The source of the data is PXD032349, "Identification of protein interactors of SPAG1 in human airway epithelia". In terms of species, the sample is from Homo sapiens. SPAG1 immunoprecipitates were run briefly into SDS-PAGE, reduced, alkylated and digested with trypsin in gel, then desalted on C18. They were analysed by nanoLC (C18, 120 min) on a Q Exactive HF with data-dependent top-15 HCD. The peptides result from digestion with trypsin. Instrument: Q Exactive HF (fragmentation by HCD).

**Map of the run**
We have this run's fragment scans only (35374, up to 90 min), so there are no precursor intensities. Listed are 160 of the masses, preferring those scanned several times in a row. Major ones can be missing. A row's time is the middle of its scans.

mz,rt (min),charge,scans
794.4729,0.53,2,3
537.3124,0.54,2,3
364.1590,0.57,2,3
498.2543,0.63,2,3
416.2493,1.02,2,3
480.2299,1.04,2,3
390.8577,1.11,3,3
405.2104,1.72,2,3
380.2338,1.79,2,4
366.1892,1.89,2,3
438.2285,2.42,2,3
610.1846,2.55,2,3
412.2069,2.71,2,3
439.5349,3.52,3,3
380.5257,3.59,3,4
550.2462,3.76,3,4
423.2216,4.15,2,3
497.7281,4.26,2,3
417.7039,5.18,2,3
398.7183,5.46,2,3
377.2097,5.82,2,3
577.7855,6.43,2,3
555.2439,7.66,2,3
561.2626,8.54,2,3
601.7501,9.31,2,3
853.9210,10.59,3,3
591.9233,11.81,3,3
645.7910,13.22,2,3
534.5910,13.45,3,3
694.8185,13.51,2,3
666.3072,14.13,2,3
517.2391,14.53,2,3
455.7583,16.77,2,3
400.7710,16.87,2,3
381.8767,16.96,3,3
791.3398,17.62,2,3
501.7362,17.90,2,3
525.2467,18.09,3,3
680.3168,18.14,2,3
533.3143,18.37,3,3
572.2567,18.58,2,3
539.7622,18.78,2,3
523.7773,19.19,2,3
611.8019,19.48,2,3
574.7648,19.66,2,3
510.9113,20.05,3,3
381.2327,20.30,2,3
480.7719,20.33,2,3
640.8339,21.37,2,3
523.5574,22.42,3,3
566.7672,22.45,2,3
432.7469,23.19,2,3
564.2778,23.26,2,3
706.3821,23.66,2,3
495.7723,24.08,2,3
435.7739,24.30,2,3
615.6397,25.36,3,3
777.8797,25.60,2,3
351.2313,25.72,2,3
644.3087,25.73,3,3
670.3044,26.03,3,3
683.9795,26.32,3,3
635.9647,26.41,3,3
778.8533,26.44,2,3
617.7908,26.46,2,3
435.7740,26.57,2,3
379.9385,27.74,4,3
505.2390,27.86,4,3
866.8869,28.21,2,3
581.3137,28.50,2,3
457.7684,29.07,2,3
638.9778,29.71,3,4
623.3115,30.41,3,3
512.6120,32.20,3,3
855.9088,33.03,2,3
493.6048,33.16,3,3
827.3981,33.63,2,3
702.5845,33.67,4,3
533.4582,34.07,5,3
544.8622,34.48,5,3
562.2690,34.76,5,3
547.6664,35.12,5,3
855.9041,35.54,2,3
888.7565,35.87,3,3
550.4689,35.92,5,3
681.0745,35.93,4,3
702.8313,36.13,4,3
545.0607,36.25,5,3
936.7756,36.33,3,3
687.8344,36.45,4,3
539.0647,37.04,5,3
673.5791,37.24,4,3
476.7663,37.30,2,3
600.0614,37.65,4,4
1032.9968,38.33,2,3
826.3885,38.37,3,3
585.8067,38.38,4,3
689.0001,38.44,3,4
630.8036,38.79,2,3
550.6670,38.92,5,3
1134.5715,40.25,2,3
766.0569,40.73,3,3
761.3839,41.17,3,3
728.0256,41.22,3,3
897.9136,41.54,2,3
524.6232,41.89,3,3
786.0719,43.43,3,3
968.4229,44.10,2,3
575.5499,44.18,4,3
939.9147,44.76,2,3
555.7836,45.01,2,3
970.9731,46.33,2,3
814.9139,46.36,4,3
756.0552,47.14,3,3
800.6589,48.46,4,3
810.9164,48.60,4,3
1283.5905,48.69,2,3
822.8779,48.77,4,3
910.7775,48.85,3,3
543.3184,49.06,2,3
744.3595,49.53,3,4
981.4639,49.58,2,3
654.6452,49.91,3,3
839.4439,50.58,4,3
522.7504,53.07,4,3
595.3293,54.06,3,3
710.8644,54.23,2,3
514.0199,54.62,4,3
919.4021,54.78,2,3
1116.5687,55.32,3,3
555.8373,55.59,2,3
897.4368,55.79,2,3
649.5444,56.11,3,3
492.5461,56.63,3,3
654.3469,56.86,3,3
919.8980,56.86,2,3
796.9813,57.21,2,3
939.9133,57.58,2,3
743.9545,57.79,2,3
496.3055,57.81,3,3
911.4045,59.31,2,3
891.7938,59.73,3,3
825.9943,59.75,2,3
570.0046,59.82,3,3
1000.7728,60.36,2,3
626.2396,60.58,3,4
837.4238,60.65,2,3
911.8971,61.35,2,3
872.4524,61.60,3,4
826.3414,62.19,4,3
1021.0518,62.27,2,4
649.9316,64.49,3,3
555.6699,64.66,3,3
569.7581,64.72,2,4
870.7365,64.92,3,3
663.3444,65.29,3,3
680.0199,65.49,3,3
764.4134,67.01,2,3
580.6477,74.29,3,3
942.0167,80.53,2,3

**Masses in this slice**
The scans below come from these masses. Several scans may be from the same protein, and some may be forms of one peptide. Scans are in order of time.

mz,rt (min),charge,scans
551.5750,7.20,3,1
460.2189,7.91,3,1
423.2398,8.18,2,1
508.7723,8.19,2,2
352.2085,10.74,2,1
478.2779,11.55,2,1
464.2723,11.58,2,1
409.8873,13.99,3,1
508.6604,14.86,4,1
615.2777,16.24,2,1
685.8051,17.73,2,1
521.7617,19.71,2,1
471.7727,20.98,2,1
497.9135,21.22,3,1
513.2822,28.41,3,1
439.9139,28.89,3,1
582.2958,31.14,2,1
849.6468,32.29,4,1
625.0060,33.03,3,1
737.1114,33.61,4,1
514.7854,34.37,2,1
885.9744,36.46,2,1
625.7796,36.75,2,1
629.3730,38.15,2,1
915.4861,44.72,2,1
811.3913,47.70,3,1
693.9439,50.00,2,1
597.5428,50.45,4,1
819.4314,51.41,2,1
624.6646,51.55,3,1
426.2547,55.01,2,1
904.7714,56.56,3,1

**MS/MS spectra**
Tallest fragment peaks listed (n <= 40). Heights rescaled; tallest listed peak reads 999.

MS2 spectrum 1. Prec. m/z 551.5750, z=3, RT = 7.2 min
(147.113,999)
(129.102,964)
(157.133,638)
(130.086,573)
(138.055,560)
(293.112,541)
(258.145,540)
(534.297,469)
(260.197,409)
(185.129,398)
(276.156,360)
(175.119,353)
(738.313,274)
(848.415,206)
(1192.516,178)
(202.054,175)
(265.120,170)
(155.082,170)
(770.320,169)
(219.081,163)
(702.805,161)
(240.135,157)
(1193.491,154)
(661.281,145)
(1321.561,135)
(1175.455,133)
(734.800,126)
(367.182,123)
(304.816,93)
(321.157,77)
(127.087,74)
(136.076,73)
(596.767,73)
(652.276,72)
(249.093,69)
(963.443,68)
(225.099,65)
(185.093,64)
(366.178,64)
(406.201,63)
Explained peaks: 147.113 -> y1+ +K | 276.156 -> y2+ +E | 848.415 -> y7+ | 963.443 -> y8+ +D | 1192.516 -> y10+ +ND | 596.767 -> y10++ | 1321.561 -> y11+ +E | 661.281 -> y11++ | 734.800 -> y12++ +M[Oxidation] | 770.320 -> y13++ +A | 185.129 -> b2+ +IA | 129.102 -> y1-H2O+ | 130.086 -> y1-NH3+ | 258.145 -> y2-H2O+ | 652.276 -> y11-H2O++ | 702.805 -> y12-CH4SO++ | 157.133 -> a2+ | 219.081 -> int(AM[Oxidation])
Suggested sequence: IAM[Oxidation]ENDDGRTEEEK 99%

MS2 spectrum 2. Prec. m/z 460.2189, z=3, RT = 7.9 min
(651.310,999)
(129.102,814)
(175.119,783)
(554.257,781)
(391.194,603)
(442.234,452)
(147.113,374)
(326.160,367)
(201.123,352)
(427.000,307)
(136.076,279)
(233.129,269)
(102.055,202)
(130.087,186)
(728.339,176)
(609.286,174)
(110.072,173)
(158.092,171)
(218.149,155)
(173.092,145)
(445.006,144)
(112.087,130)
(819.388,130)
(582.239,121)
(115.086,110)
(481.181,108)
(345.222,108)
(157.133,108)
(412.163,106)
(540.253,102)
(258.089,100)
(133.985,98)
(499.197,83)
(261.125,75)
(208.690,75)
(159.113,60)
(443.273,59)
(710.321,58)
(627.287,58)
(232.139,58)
Explained peaks: 175.119 -> y1+ +R | 391.194 -> y3+ +SE | 554.257 -> y4+ +Y | 651.310 -> y5+ +P | 326.160 -> y5++ | 627.287 -> b6+ | 728.339 -> b7+ +T | 158.092 -> y1-NH3+ | 609.286 -> b6-H2O+ | 233.129 -> int(PY-CO) | 258.089 -> int(PC[Carbamidomethyl]) | 261.125 -> int(PY) | 412.163 -> int(PPC[Carbamidomethyl]G) | 499.197 -> int(PPC[Carbamidomethyl]GS) | 102.055 -> E immonium | 112.087 -> R-NH3 immonium | 136.076 -> Y immonium
Suggested sequence: KPPC[Carbamidomethyl]GSTPYSER 99%

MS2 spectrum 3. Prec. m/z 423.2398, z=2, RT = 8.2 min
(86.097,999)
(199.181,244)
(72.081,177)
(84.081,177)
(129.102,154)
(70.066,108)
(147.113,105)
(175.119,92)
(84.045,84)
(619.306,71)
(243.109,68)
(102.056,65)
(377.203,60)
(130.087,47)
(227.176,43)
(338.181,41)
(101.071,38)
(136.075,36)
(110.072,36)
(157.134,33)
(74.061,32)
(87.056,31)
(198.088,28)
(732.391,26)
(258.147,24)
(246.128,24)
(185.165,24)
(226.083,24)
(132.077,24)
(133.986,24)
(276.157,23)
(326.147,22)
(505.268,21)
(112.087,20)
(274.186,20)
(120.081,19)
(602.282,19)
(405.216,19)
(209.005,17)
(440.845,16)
Explained peaks: 147.113 -> y1+ +K | 276.157 -> y2+ +E | 377.203 -> y3+ +T | 505.268 -> y4+ +Q | 619.306 -> y5+ +N | 732.391 -> y6+ +L | 227.176 -> b2+ +LL | 129.102 -> y1-H2O+ | 130.087 -> y1-NH3+ | 258.147 -> y2-H2O+ | 602.282 -> y5-NH3+ | 199.181 -> a2+ | 243.109 -> int(NQ) | 74.061 -> T immonium | 84.045 -> E-H2O immonium | 84.081 -> K-NH3 immonium | 86.097 -> L/I immonium | 87.056 -> N immonium | 101.071 -> Q immonium | 102.056 -> E immonium
Suggested sequence: LLNQTEK 99%

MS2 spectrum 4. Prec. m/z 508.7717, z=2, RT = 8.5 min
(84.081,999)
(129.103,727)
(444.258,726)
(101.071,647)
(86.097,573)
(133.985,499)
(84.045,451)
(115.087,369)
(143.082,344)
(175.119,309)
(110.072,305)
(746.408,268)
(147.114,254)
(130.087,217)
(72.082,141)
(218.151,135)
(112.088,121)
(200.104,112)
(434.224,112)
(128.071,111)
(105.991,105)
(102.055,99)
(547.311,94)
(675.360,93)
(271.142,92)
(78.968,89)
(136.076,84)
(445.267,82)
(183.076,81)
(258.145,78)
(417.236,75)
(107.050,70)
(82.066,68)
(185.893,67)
Explained peaks: 147.114 -> y1+ +K | 218.151 -> y2+ +A | 434.224 -> y4+ +SE | 547.311 -> y5+ +L | 746.408 -> y7+ +AQ | 143.082 -> b2+ +AA | 271.142 -> b3+ +Q | 129.103 -> y1-H2O+ | 130.087 -> y1-NH3+ | 115.087 -> a2+ | 84.045 -> E-H2O immonium | 84.081 -> K-NH3 immonium | 86.097 -> L/I immonium | 101.071 -> Q immonium | 102.055 -> E immonium
Suggested sequence: AAQAQLSEAK 99%

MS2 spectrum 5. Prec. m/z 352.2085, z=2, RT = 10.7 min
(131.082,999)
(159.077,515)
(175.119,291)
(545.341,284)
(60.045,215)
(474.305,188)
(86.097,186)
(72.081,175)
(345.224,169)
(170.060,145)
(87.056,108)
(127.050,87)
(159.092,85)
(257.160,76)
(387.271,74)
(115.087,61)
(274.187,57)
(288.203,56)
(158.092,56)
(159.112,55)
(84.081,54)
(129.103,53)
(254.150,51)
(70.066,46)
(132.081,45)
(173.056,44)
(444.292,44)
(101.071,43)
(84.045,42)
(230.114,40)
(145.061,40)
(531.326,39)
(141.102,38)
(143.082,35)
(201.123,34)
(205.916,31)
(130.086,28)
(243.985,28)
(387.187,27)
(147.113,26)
Explained peaks: 175.119 -> y1+ +R | 274.187 -> y2+ +V | 387.271 -> y3+ +L | 474.305 -> y4+ +S | 545.341 -> y5+ +A | 159.077 -> b2+ +SA | 230.114 -> b3+ +A | 158.092 -> y1-NH3+ | 257.160 -> y2-NH3+ | 60.045 -> a1+ | 131.082 -> a2+ | 115.087 -> int(AA-CO) | 143.082 -> int(AA) | 201.123 -> int(SL) | 72.081 -> V immonium | 86.097 -> L/I immonium
Suggested sequence: SAASLVR 99%

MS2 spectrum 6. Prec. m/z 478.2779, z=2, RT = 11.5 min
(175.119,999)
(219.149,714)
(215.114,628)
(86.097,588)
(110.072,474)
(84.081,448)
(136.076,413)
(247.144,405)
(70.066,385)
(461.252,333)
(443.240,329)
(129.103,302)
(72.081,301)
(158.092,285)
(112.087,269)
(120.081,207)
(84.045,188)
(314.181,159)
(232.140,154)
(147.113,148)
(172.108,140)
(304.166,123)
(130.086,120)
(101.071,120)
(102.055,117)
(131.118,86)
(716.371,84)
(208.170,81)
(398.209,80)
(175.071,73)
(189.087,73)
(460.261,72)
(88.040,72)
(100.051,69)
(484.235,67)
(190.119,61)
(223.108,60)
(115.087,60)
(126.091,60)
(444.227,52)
Explained peaks: no ion series assigned
Suggested sequence: unknown

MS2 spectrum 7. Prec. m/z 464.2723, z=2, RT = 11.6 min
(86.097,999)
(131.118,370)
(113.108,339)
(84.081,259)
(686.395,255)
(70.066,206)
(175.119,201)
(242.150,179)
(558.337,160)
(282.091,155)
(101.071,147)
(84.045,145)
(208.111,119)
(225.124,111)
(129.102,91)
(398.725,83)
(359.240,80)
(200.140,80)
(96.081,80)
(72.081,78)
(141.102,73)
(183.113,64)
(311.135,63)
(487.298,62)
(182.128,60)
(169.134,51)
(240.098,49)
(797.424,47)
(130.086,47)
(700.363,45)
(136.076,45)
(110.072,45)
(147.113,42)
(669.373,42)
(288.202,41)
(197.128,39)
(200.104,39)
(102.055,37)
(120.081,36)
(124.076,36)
Explained peaks: 175.119 -> y1+ +R | 288.202 -> y2+ +L | 359.240 -> y3+ +A | 487.298 -> y4+ +Q | 558.337 -> y5+ +A | 686.395 -> y6+ +Q | 242.150 -> b2+ +LQ | 669.373 -> y6-NH3+ | 797.424 -> y7-NH3+ | 225.124 -> b2-NH3+ | 200.104 -> int(QA) | 84.045 -> Q-NH3 immonium | 86.097 -> L/I immonium | 101.071 -> Q immonium
Suggested sequence: LQQAQALR 99%

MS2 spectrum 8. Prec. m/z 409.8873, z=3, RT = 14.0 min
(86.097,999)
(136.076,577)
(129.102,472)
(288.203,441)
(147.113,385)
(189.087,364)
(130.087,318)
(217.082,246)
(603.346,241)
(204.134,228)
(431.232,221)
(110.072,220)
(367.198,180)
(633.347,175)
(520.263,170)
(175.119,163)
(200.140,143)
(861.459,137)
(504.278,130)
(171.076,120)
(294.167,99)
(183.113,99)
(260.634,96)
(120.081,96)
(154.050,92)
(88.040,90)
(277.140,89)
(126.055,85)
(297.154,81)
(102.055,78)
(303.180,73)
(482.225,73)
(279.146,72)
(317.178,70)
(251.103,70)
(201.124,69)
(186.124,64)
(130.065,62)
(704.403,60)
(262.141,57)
Explained peaks: 147.113 -> y1+ +K | 204.134 -> y2+ +G | 367.198 -> y3+ +Y | 482.225 -> y4+ +D | 294.167 -> b2+ +HR | 520.263 -> b4+ +PE | 260.634 -> b4++ | 633.347 -> b5+ +L | 317.178 -> b5++ | 861.459 -> b7+ +ID | 431.232 -> b7++ | 129.102 -> y1-H2O+ | 130.087 -> y1-NH3+ | 186.124 -> y2-H2O+ | 277.140 -> b2-NH3+ | 86.097 -> L/I immonium | 88.040 -> D immonium | 102.055 -> E immonium | 110.072 -> H immonium | 136.076 -> Y immonium
Suggested sequence: HRPELIDYGK 99%

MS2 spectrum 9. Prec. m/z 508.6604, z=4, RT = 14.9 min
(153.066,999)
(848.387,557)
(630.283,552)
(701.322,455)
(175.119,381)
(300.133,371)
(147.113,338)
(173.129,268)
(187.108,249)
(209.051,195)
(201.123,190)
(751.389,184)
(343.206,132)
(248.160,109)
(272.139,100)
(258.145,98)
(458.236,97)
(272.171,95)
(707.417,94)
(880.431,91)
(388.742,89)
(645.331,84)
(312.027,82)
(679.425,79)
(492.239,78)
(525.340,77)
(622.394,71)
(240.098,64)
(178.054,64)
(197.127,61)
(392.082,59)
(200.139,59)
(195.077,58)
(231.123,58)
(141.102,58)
Explained peaks: no ion series assigned
Suggested sequence: unidentified

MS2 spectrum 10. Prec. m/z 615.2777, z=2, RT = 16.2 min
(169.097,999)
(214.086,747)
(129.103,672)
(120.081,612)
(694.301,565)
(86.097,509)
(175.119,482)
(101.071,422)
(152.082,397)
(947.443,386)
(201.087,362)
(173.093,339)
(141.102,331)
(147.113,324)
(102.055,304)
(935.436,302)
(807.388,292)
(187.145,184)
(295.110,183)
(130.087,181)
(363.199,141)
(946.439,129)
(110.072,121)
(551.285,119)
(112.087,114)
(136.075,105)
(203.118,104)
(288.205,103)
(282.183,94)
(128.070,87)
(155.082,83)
Explained peaks: 175.119 -> y1+ +R | 363.199 -> y3+ +ST | 694.301 -> y6+ +SED | 807.388 -> y7+ +I | 935.436 -> y8+ +Q | 295.110 -> b2+ +FM[Oxidation] | 86.097 -> L/I immonium | 101.071 -> Q immonium | 102.055 -> E immonium | 112.087 -> R-NH3 immonium | 120.081 -> F immonium
Suggested sequence: FM[Oxidation]QISEDSTR 99%

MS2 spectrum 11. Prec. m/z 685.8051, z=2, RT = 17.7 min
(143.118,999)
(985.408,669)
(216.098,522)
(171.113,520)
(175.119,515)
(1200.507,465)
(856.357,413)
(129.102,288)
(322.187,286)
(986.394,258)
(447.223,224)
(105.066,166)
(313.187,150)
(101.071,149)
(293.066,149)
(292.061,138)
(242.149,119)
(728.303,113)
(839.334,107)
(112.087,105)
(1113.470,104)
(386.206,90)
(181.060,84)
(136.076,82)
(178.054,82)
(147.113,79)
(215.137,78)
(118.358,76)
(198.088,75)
Explained peaks: 175.119 -> y1+ +R | 322.187 -> y2+ +F | 728.303 -> y5+ +M[Dioxidation]NE | 856.357 -> y6+ +Q | 985.408 -> y7+ +E | 1113.470 -> y8+ +Q | 1200.507 -> y9+ +S | 171.113 -> b2+ +GI | 386.206 -> b4+ +SQ | 839.334 -> y6-NH3+ | 143.118 -> a2+ | 198.088 -> int(SQ-H2O) | 216.098 -> int(SQ) | 101.071 -> Q immonium | 112.087 -> R-NH3 immonium
Suggested sequence: GISQEQM[Dioxidation]NEFR 85%

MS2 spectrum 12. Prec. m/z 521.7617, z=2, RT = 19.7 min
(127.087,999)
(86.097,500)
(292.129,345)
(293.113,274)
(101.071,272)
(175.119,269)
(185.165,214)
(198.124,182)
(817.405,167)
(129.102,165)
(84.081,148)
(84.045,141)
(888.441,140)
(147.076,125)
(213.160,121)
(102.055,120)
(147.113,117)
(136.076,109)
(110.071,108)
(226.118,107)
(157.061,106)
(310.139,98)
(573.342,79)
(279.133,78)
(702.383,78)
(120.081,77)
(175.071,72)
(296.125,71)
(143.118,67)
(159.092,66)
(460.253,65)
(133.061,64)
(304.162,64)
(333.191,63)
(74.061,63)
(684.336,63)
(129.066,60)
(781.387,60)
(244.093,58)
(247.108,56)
Explained peaks: 175.119 -> y1+ +R | 460.253 -> y4+ +VEG | 573.342 -> y5+ +L | 702.383 -> y6+ +E | 244.093 -> b2+ +EN | 102.055 -> a1+ | 84.045 -> E-H2O immonium | 86.097 -> L/I immonium
Suggested sequence: ENPELVEGR 99%

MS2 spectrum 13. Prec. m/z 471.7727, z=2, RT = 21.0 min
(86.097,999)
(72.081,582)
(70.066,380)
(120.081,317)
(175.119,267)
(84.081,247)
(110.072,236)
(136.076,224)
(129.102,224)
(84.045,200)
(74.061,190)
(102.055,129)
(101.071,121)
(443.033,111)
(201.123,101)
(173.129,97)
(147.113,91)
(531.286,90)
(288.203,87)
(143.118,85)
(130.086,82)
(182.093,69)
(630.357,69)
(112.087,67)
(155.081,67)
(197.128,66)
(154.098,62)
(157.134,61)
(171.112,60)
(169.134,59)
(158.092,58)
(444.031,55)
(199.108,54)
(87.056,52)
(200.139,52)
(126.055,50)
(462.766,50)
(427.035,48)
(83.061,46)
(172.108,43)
Explained peaks: 175.119 -> y1+ +R | 288.203 -> y2+ +L | 531.286 -> y4+ +EN | 630.357 -> y5+ +V | 158.092 -> y1-NH3+ | 182.093 -> b2-H2O+ | 101.071 -> a1+ | 172.108 -> a2+ | 462.766 -> precursor-H2O++ | 72.081 -> V immonium | 84.045 -> E-H2O immonium | 86.097 -> L/I immonium | 87.056 -> N immonium | 102.055 -> E immonium | 112.087 -> R-NH3 immonium
Suggested sequence: QALVENLR 99%

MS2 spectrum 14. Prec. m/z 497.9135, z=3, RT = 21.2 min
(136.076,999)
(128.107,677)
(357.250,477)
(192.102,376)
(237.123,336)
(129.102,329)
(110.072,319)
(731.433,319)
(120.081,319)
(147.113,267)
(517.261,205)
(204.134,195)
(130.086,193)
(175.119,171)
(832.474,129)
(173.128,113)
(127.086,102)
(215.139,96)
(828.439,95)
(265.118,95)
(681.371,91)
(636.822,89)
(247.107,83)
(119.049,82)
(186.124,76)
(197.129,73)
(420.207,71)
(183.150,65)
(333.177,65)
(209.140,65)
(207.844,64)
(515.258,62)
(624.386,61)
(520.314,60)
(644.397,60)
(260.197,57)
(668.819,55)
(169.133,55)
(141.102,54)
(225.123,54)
Explained peaks: 147.113 -> y1+ +K | 204.134 -> y2+ +G | 333.177 -> y3+ +E | 420.207 -> y4+ +S | 517.261 -> y5+ +P | 668.819 -> y12++ | 681.371 -> b6+ | 828.439 -> b7+ +F | 129.102 -> y1-H2O+ | 130.086 -> y1-NH3+ | 186.124 -> y2-H2O+ | 636.822 -> y12-CH4SO++ | 225.123 -> b2-H2O+ | 128.107 -> a1+ | 215.139 -> a2+ | 120.081 -> F immonium
Suggested sequence: [Acetyl]-LSNRPAFM[Oxidation]PSEGK 65% / [Acetyl]-ISNRPAFM[Oxidation]PSEGK 20%

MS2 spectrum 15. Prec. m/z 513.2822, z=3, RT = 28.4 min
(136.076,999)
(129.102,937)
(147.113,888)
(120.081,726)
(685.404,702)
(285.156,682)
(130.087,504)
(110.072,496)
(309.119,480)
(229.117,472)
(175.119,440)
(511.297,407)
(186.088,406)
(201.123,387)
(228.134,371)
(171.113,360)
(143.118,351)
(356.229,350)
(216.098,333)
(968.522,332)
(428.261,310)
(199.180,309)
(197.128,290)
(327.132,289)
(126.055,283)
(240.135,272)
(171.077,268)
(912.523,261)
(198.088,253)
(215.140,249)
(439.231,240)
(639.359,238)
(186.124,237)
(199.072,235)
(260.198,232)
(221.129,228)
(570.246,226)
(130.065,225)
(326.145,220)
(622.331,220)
Explained peaks: 147.113 -> y1+ +K | 511.297 -> y4+ +HQV | 639.359 -> y5+ +Q | 968.522 -> y8+ +DTL | 216.098 -> b2+ +QS | 129.102 -> y1-H2O+ | 130.087 -> y1-NH3+ | 356.229 -> y3-H2O+ | 622.331 -> y5-NH3+ | 198.088 -> b2-H2O+ | 199.072 -> b2-NH3+ | 326.145 -> b3-H2O+ | 327.132 -> b3-NH3+ | 439.231 -> b4-H2O+ | 110.072 -> H immonium
Suggested sequence: QSQLIDTLQHQVK 90%

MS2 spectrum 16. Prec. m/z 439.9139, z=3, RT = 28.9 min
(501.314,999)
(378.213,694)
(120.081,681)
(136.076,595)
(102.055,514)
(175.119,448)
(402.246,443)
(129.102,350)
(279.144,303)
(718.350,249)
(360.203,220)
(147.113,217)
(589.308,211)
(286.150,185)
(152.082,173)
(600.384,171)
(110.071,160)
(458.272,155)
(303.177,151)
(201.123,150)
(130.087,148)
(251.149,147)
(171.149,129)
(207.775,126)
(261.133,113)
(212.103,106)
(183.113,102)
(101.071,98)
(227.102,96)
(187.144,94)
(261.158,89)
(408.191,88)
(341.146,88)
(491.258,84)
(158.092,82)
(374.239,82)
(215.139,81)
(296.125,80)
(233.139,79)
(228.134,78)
Explained peaks: 175.119 -> y1+ +R | 303.177 -> y2+ +Q | 402.246 -> y3+ +V | 501.314 -> y4+ +V | 600.384 -> y5+ +V | 279.144 -> b2+ +[Acetyl]-HV | 378.213 -> b3+ +V | 589.308 -> b5+ +PN | 718.350 -> b6+ +E | 158.092 -> y1-NH3+ | 286.150 -> y2-NH3+ | 261.133 -> b2-H2O+ | 360.203 -> b3-H2O+ | 152.082 -> a1+ | 251.149 -> a2+ | 212.103 -> int(PN) | 228.134 -> int(VQ) | 341.146 -> int(PNE) | 101.071 -> Q immonium | 102.055 -> E immonium | 110.071 -> H immonium
Suggested sequence: [Acetyl]-HVVPNEVVVQR 75%

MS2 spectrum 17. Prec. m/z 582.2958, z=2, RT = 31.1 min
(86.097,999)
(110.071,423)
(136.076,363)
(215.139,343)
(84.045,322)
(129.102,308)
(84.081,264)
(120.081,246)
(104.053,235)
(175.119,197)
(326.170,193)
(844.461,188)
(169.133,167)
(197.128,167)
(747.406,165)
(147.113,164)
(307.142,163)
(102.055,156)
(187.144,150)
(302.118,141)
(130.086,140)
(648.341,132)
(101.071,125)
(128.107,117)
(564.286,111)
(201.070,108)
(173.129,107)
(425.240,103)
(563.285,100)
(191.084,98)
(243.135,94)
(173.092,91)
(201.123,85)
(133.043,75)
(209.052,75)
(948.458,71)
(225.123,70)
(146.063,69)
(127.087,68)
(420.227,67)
Explained peaks: 147.113 -> y1+ +K | 307.142 -> y2+ +C[Carbamidomethyl] | 420.227 -> y3+ +L | 648.341 -> y5+ +EV | 747.406 -> y6+ +V | 844.461 -> y7+ +P | 129.102 -> y1-H2O+ | 130.086 -> y1-NH3+ | 201.070 -> b2-H2O+ | 302.118 -> b3-H2O+ | 191.084 -> a2+ | 326.170 -> int(PVE) | 425.240 -> int(PVEV) | 84.045 -> E-H2O immonium | 84.081 -> K-NH3 immonium | 86.097 -> L/I immonium | 102.055 -> E immonium | 104.053 -> M immonium | 133.043 -> C(cam) immonium
Suggested sequence: MSTPVEVLC[Carbamidomethyl]K 99%

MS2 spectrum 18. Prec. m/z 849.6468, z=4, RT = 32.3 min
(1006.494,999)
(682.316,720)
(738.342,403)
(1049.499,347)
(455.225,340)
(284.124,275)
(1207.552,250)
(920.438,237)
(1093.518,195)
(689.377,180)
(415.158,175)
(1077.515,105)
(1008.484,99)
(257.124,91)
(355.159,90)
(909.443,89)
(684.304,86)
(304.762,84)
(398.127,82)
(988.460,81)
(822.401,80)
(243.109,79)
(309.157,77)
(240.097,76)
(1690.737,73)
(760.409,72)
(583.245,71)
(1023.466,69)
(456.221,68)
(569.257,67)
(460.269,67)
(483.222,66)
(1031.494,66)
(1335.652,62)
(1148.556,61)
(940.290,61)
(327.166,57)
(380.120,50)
Explained peaks: 822.401 -> y7+ | 909.443 -> y8+ +S | 455.225 -> y8++ | 1006.494 -> y9+ +P | 1093.518 -> y10+ +S | 1207.552 -> y11+ +N | 1335.652 -> y12+ +Q | 243.109 -> b3+ +GGQ | 415.158 -> b5+ +GD | 583.245 -> b7+ +PA | 682.316 -> b8+ +V | 1008.484 -> b11+ +PTQ | 398.127 -> b5-NH3+ | 257.124 -> int(QQ) | 284.124 -> int(DPA) | 309.157 -> int(PTQ-H2O) | 327.166 -> int(PTQ) | 355.159 -> int(PEQ) | 483.222 -> int(PEQQ) | 569.257 -> int(PADPST)
Suggested sequence: GGQGDPAVPTQQPADPSTPEQQNSPSGSEQFVR with an M+2 precursor 85%

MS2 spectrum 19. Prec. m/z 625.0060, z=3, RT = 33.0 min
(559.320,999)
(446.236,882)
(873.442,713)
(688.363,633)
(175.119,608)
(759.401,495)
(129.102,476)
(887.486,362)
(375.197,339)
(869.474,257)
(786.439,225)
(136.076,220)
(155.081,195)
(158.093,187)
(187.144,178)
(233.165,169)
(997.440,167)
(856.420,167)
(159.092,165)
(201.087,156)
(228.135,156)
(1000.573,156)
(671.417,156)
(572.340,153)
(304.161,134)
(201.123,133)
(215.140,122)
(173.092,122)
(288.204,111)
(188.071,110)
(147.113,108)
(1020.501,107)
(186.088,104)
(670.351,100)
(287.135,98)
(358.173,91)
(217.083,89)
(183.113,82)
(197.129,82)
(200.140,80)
Explained peaks: 175.119 -> y1+ +R | 304.161 -> y2+ +E | 375.197 -> y3+ +A | 446.236 -> y4+ +A | 559.320 -> y5+ +L | 688.363 -> y6+ +E | 759.401 -> y7+ +A | 873.442 -> y8+ +N | 572.340 -> b5+ | 786.439 -> b7+ +VD | 887.486 -> b8+ +T | 1000.573 -> b9+ +L | 158.093 -> y1-NH3+ | 287.135 -> y2-NH3+ | 358.173 -> y3-NH3+ | 670.351 -> y6-H2O+ | 856.420 -> y8-NH3+ | 869.474 -> b8-H2O+ | 173.092 -> int(AE-CO) | 186.088 -> int(NA) | 187.144 -> int(TL-CO) | 197.129 -> int(TL-H2O) | 200.140 -> int(QV-CO) | 201.087 -> int(AE) | 215.140 -> int(TL) | 217.083 -> int(DT) | 228.135 -> int(QV)
Suggested sequence: KTTLQVDTLNAELAAER 99%

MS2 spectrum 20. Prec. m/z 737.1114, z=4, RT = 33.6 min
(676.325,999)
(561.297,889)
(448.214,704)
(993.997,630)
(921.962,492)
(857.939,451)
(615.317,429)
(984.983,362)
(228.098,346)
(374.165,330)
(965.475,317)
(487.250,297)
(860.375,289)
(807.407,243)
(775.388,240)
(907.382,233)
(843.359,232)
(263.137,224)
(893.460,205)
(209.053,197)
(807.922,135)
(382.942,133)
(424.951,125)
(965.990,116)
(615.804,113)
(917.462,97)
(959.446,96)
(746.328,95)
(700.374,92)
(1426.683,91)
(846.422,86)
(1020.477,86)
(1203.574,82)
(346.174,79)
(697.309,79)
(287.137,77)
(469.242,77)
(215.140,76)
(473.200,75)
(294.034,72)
Explained peaks: 448.214 -> y4+ | 561.297 -> y5+ +I | 676.325 -> y6+ +D | 775.388 -> y7+ +V | 846.422 -> y8+ +A | 917.462 -> y9+ +A | 807.407 -> y16++ | 857.939 -> y17++ +T | 893.460 -> y18++ +A | 921.962 -> y19++ +G | 965.475 -> y20++ +S | 993.997 -> y21++ +G | 374.165 -> b4+ | 487.250 -> b5+ +L | 746.328 -> b8+ +SDG | 860.375 -> b9+ +N | 959.446 -> b10+ +V | 287.137 -> y2-NH3+ | 984.983 -> y21-H2O++ | 228.098 -> b3-H2O+ | 469.242 -> b5-H2O+ | 843.359 -> b9-NH3+
Suggested sequence: SSAQLSDGNVGSGATGSRPEGLAAVDIGSER 99%

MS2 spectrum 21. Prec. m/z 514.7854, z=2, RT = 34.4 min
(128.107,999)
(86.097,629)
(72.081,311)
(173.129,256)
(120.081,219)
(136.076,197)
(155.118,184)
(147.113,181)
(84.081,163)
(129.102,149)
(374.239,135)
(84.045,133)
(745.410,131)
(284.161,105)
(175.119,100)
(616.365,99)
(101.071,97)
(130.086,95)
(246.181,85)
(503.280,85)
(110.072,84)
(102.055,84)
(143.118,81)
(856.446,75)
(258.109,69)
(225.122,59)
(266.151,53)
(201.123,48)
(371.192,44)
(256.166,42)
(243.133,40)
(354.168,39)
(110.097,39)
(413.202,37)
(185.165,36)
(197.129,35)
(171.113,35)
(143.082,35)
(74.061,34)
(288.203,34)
Explained peaks: 147.113 -> y1+ +K | 246.181 -> y2+ +V | 374.239 -> y4+ +GA | 503.280 -> y5+ +E | 616.365 -> y6+ +L | 745.410 -> y7+ +E | 284.161 -> b2+ +[Acetyl]-LQ | 413.202 -> b3+ +E | 129.102 -> y1-H2O+ | 130.086 -> y1-NH3+ | 856.446 -> y8-NH3+ | 266.151 -> b2-H2O+ | 128.107 -> a1+ | 256.166 -> a2+ | 143.118 -> int(AV-CO) | 171.113 -> int(AV) | 225.122 -> int(EL-H2O) | 243.133 -> int(EL) | 258.109 -> int(QE) | 371.192 -> int(QEL) | 72.081 -> V immonium | 84.045 -> E-H2O immonium | 84.081 -> K-NH3 immonium | 86.097 -> L/I immonium | 101.071 -> Q immonium | 102.055 -> E immonium
Suggested sequence: [Acetyl]-LQELEGAVK 90%

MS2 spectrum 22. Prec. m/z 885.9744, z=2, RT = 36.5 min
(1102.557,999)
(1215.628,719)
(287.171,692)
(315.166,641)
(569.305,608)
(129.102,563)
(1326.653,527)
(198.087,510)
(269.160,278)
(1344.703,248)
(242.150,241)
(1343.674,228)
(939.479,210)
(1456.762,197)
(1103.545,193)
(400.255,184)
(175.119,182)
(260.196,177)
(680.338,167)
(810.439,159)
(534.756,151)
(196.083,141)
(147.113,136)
Explained peaks: 147.113 -> y1+ +K | 260.196 -> y2+ +L | 569.305 -> y5+ +HGD | 810.439 -> y7+ +IQ | 939.479 -> y8+ +E | 1102.557 -> y9+ +Y | 1215.628 -> y10+ +L | 1343.674 -> y11+ +Q | 1456.762 -> y12+ +I | 315.166 -> b4+ | 129.102 -> y1-H2O+ | 680.338 -> y6-NH3+ | 1326.653 -> y11-NH3+ | 198.087 -> b3-H2O+ | 287.171 -> a4+ | 242.150 -> int(IQ)
Suggested sequence: GTGVIQLYEIQHGDLK 99%

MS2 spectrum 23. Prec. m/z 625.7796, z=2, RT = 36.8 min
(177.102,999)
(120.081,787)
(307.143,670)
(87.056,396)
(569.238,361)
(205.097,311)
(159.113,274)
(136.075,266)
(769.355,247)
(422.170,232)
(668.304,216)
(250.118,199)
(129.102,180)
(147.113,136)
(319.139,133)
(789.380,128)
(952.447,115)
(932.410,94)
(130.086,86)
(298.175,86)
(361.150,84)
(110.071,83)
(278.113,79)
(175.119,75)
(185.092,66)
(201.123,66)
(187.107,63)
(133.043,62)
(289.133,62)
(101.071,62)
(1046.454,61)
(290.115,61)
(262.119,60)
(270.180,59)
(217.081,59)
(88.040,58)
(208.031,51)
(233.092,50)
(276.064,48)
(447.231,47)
Explained peaks: 147.113 -> y1+ +K | 307.143 -> y2+ +C[Carbamidomethyl] | 422.170 -> y3+ +D | 569.238 -> y4+ +F | 668.304 -> y5+ +V | 769.355 -> y6+ +T | 932.410 -> y7+ +Y | 1046.454 -> y8+ +N | 205.097 -> b2+ +GF | 319.139 -> b3+ +N | 129.102 -> y1-H2O+ | 130.086 -> y1-NH3+ | 289.133 -> y2-H2O+ | 290.115 -> y2-NH3+ | 177.102 -> a2+ | 201.123 -> int(TV) | 250.118 -> int(NY-CO) | 262.119 -> int(FN) | 276.064 -> int(DC[Carbamidomethyl]) | 278.113 -> int(NY) | 87.056 -> N immonium | 88.040 -> D immonium | 120.081 -> F immonium | 133.043 -> C(cam) immonium | 136.075 -> Y immonium
Suggested sequence: GFNYTVFDC[Carbamidomethyl]K 99%

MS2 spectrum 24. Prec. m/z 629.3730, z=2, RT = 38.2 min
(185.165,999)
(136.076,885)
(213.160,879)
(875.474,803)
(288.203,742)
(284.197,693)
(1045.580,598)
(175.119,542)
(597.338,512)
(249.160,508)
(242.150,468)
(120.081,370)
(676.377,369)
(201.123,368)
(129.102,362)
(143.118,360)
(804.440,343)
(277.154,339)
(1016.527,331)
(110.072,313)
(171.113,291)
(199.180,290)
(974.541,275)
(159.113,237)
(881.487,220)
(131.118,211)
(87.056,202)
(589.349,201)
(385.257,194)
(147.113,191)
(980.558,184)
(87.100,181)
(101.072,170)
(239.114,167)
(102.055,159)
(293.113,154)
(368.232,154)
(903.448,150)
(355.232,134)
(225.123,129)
Explained peaks: 175.119 -> y1+ +R | 288.203 -> y2+ +L | 385.257 -> y3+ +P | 589.349 -> y5+ +GF | 676.377 -> y6+ +S | 804.440 -> y7+ +Q | 875.474 -> y8+ +A | 974.541 -> y9+ +V | 1045.580 -> y10+ +A | 213.160 -> b2+ +LV | 284.197 -> b3+ +A | 368.232 -> y3-NH3+ | 185.165 -> a2+ | 143.118 -> int(VA-CO) | 171.113 -> int(VA) | 242.150 -> int(AVA) | 101.072 -> Q immonium | 120.081 -> F immonium
Suggested sequence: LVAVAQSGFPLR 90%

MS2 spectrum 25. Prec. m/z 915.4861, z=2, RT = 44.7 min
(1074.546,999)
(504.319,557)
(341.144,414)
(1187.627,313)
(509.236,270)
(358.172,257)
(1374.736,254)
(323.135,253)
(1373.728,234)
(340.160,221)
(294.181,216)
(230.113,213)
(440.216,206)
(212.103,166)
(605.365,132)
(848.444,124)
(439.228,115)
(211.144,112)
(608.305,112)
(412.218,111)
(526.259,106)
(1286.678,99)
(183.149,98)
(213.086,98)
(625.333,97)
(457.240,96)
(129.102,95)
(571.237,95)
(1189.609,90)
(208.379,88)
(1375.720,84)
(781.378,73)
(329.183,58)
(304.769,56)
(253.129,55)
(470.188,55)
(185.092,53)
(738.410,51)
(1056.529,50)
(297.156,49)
Explained peaks: 294.181 -> y2+ +FK | 504.319 -> y4+ +PL | 605.365 -> y5+ +T | 848.444 -> y8+ +GGE | 1074.546 -> y10+ +PE | 1187.627 -> y11+ +L | 1373.728 -> y13+ +SV | 230.113 -> b2+ +QT | 358.172 -> b3+ +Q | 457.240 -> b4+ +V | 129.102 -> y1-H2O+ | 1056.529 -> y10-H2O+ | 212.103 -> b2-H2O+ | 213.086 -> b2-NH3+ | 340.160 -> b3-H2O+ | 341.144 -> b3-NH3+ | 439.228 -> b4-H2O+ | 440.216 -> b4-NH3+ | 526.259 -> b5-H2O+ | 625.333 -> b6-H2O+ | 738.410 -> b7-H2O+ | 183.149 -> int(LP-CO) | 211.144 -> int(LP) | 329.183 -> int(TQV) | 470.188 -> int(PEGGE) | 571.237 -> int(PEGGET) | 1374.736 -> y13+ 13C
Suggested sequence: QTQVSVLPEGGETPLFK 99%

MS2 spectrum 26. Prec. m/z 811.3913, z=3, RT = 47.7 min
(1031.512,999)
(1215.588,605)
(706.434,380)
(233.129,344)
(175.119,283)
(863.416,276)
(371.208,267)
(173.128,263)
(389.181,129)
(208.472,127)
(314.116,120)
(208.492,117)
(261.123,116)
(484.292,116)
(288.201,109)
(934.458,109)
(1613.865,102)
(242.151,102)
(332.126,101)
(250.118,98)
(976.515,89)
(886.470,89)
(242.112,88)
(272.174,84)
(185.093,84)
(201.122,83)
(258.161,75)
Explained peaks: 175.119 -> y1+ +R | 863.416 -> y8+ | 934.458 -> y9+ +A | 1031.512 -> y10+ +P | 1215.588 -> y12+ +PS | 371.208 -> b3+ +AIW | 484.292 -> b4+ +I | 173.128 -> int(LS-CO) | 185.093 -> int(PS) | 201.122 -> int(LS) | 314.116 -> int(PSM[Oxidation]-H2O) | 332.126 -> int(PSM[Oxidation])
Suggested sequence: AIWIEC[Carbamidomethyl]LPSM[Oxidation]PSPAGSQELSSR 90%

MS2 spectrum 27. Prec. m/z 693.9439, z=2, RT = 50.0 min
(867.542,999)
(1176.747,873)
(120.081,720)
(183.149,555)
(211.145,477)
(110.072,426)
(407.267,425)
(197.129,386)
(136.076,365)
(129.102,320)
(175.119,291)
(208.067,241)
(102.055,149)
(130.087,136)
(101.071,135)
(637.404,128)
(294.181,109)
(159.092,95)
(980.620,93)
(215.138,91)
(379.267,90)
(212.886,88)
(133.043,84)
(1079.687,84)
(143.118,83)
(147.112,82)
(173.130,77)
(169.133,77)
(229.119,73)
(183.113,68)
Explained peaks: 175.119 -> y1+ +R | 867.542 -> y8+ | 980.620 -> y9+ +I | 1079.687 -> y10+ +V | 1176.747 -> y11+ +P | 637.404 -> y12++ +P | 211.145 -> b2+ +LP | 407.267 -> b4+ +PV | 183.149 -> a2+ | 169.133 -> int(PV-CO) | 197.129 -> int(PV) | 294.181 -> int(PPV) | 101.071 -> Q immonium
Suggested sequence: LPPVIPAQIVIAR 99%

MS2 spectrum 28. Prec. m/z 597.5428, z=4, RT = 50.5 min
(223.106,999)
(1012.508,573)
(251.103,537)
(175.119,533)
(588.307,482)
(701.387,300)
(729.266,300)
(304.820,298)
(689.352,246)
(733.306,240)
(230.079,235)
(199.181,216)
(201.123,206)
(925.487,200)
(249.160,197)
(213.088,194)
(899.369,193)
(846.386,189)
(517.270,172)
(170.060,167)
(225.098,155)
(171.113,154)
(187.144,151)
Explained peaks: 175.119 -> y1+ +R | 517.270 -> y4+ +NVE | 588.307 -> y5+ +A | 701.387 -> y6+ +I | 925.487 -> y8+ +SH | 1012.508 -> y9+ +S | 213.088 -> b2+ +DP | 729.266 -> b7+ | 899.369 -> b9+ +LG | 171.113 -> int(GL) | 201.123 -> int(LS) | 223.106 -> int(SY-CO) | 225.098 -> int(SH) | 251.103 -> int(SY)
Suggested sequence: DPDQTDGLGLSYLSSHIANVER 90%

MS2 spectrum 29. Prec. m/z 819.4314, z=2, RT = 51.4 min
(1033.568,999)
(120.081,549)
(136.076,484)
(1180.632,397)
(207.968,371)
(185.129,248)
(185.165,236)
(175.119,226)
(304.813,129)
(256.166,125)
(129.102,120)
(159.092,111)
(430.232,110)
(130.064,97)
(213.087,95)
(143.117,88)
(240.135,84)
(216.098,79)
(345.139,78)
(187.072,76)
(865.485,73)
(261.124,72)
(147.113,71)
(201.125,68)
Explained peaks: 175.119 -> y1+ +R | 865.485 -> y7+ | 1033.568 -> y9+ +PA | 1180.632 -> y10+ +F | 187.072 -> b2+ +GE | 345.139 -> b4+ +TG | 120.081 -> F immonium | 136.076 -> Y immonium
Suggested sequence: GETGLFPASYVEIVR 90%

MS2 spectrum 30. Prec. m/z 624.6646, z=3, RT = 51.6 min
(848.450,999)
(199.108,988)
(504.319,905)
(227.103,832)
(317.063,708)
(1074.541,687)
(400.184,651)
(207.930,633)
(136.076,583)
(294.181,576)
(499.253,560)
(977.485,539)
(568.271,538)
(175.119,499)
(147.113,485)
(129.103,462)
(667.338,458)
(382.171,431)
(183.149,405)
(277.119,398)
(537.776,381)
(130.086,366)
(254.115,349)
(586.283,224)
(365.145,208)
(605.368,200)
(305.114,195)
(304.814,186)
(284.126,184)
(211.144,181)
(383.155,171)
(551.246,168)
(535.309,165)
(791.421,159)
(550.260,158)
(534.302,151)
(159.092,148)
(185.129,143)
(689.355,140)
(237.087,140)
Relative to scan 25, the neutral mass is about 42.01 Da heavier. Shared peaks include that scan's y2+, y4+, y5+, y8+ and y10+. Moved by the same mass: that scan's b3+ to 400.184, b4+ to 499.253.
Explained peaks: 147.113 -> y1+ +K | 294.181 -> y2+ +F | 504.319 -> y4+ +PL | 605.368 -> y5+ +T | 791.421 -> y7+ +GE | 848.450 -> y8+ +G | 977.485 -> y9+ +E | 1074.541 -> y10+ +P | 537.776 -> y10++ | 400.184 -> b3+ +[Acetyl]-QTQ | 499.253 -> b4+ +V | 586.283 -> b5+ +S | 129.103 -> y1-H2O+ | 130.086 -> y1-NH3+ | 254.115 -> b2-H2O+ | 382.171 -> b3-H2O+ | 383.155 -> b3-NH3+ | 568.271 -> b5-H2O+ | 667.338 -> b6-H2O+ | 183.149 -> int(LP-CO) | 199.108 -> int(TP) | 211.144 -> int(LP) | 227.103 -> int(PE) | 284.126 -> int(PEG)
Suggested sequence: [Acetyl]-QTQVSVLPEGGETPLFK 90%

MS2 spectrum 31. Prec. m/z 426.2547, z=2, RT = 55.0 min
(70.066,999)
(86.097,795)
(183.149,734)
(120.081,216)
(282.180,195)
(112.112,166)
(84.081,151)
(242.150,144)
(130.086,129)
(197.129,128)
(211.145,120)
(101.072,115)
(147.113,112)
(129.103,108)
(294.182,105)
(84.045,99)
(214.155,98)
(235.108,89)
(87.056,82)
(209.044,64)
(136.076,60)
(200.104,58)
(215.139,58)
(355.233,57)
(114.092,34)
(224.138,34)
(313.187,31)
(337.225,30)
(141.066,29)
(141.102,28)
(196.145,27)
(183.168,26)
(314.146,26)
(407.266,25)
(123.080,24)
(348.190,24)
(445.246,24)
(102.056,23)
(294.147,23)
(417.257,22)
Explained peaks: no ion series assigned
Suggested sequence: unassigned

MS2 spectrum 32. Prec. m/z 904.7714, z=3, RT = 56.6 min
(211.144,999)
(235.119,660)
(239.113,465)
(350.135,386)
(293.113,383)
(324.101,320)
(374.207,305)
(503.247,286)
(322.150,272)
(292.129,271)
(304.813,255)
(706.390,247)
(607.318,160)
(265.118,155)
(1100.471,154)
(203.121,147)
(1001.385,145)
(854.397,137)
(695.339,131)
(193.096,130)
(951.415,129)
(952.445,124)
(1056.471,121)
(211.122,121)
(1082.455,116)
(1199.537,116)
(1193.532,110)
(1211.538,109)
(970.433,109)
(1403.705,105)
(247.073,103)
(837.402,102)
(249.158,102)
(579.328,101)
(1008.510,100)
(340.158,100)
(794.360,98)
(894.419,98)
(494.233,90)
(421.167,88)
Explained peaks: no ion series assigned
Suggested sequence: unassigned

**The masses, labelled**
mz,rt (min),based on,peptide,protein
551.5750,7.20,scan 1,IAM[Oxidation]ENDDGRTEEEK,ATXN2L
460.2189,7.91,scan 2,KPPC[Carbamidomethyl]GSTPYSER,ZNF185
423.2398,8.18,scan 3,LLNQTEK,CORO2A
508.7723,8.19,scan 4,AAQAQLSEAK,IFT57
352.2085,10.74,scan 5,SAASLVR,ZNF185
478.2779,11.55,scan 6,unlabelled,-
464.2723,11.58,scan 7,LQQAQALR,UPK3BL1
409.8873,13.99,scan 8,HRPELIDYGK,ACTN1
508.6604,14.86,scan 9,unlabelled,-
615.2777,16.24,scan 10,FM[Oxidation]QISEDSTR,SRGAP1
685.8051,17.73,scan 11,GISQEQM[Dioxidation]NEFR,ACTN1
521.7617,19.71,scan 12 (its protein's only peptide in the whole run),ENPELVEGR,TMEM54 (rests on one peptide)
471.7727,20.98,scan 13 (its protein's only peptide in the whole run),QALVENLR,DUOX1 (rests on one peptide)
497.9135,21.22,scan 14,[Acetyl]-LSNRPAFM[Oxidation]PSEGK (I or L uncertain),ACTN4 (or a close relative)
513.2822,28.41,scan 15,QSQLIDTLQHQVK,UACA
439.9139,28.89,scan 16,[Acetyl]-HVVPNEVVVQR (uncertain),"GSN, if the peptide is right"
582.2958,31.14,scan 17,MSTPVEVLC[Carbamidomethyl]K,CSNK1A1 (or a close relative)
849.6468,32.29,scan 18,GGQGDPAVPTQQPADPSTPEQQNSPSGSEQFVR with an M+2 precursor,ZNF185
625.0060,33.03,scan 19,KTTLQVDTLNAELAAER,MYH10
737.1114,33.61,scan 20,SSAQLSDGNVGSGATGSRPEGLAAVDIGSER,ZNF185
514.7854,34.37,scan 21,[Acetyl]-LQELEGAVK,MYH10
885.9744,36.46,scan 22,GTGVIQLYEIQHGDLK,DNAAF10
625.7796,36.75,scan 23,GFNYTVFDC[Carbamidomethyl]K,DNAAF10
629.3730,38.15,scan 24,LVAVAQSGFPLR,REPS1
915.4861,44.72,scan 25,QTQVSVLPEGGETPLFK,GSN
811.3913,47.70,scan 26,AIWIEC[Carbamidomethyl]LPSM[Oxidation]PSPAGSQELSSR,ZNF185
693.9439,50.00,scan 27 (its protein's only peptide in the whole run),LPPVIPAQIVIAR,RSPH4A (rests on one peptide)
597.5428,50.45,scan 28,DPDQTDGLGLSYLSSHIANVER,GSN
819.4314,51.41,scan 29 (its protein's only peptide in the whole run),GETGLFPASYVEIVR,SNX33 (rests on one peptide)
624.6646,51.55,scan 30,[Acetyl]-QTQVSVLPEGGETPLFK,GSN
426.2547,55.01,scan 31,unlabelled,-
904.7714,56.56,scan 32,unlabelled,-

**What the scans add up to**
- Scans 2, 5, 18, 20 and 26: 5 peptides of Zinc finger protein 185 (ZNF185, O15231). These scans cover residues 114-120, 257-278, 341-371, 496-528 and 612-623 of its 689 residues.
- Scans 8 and 11: 2 peptides of Alpha-actinin-1 (ACTN1, P12814). These scans cover residues 186-195 and 742-752 of its 892 residues.
- Scans 19 and 21: 2 peptides of Myosin-10 (MYH10, P35580). These scans cover residues 1761-1777 and 1801-1809 of its 1976 residues.
- Scans 22 and 23: 2 peptides of Dynein axonemal assembly factor 10 (DNAAF10, Q96MX6). These scans cover residues 16-25 and 42-57 of its 357 residues.
- Scans 25, 28 and 30: 2 peptides of Gelsolin (GSN, P06396). These scans cover residues 374-390 and 398-419 of its 782 residues. Scan 16 may belong here too.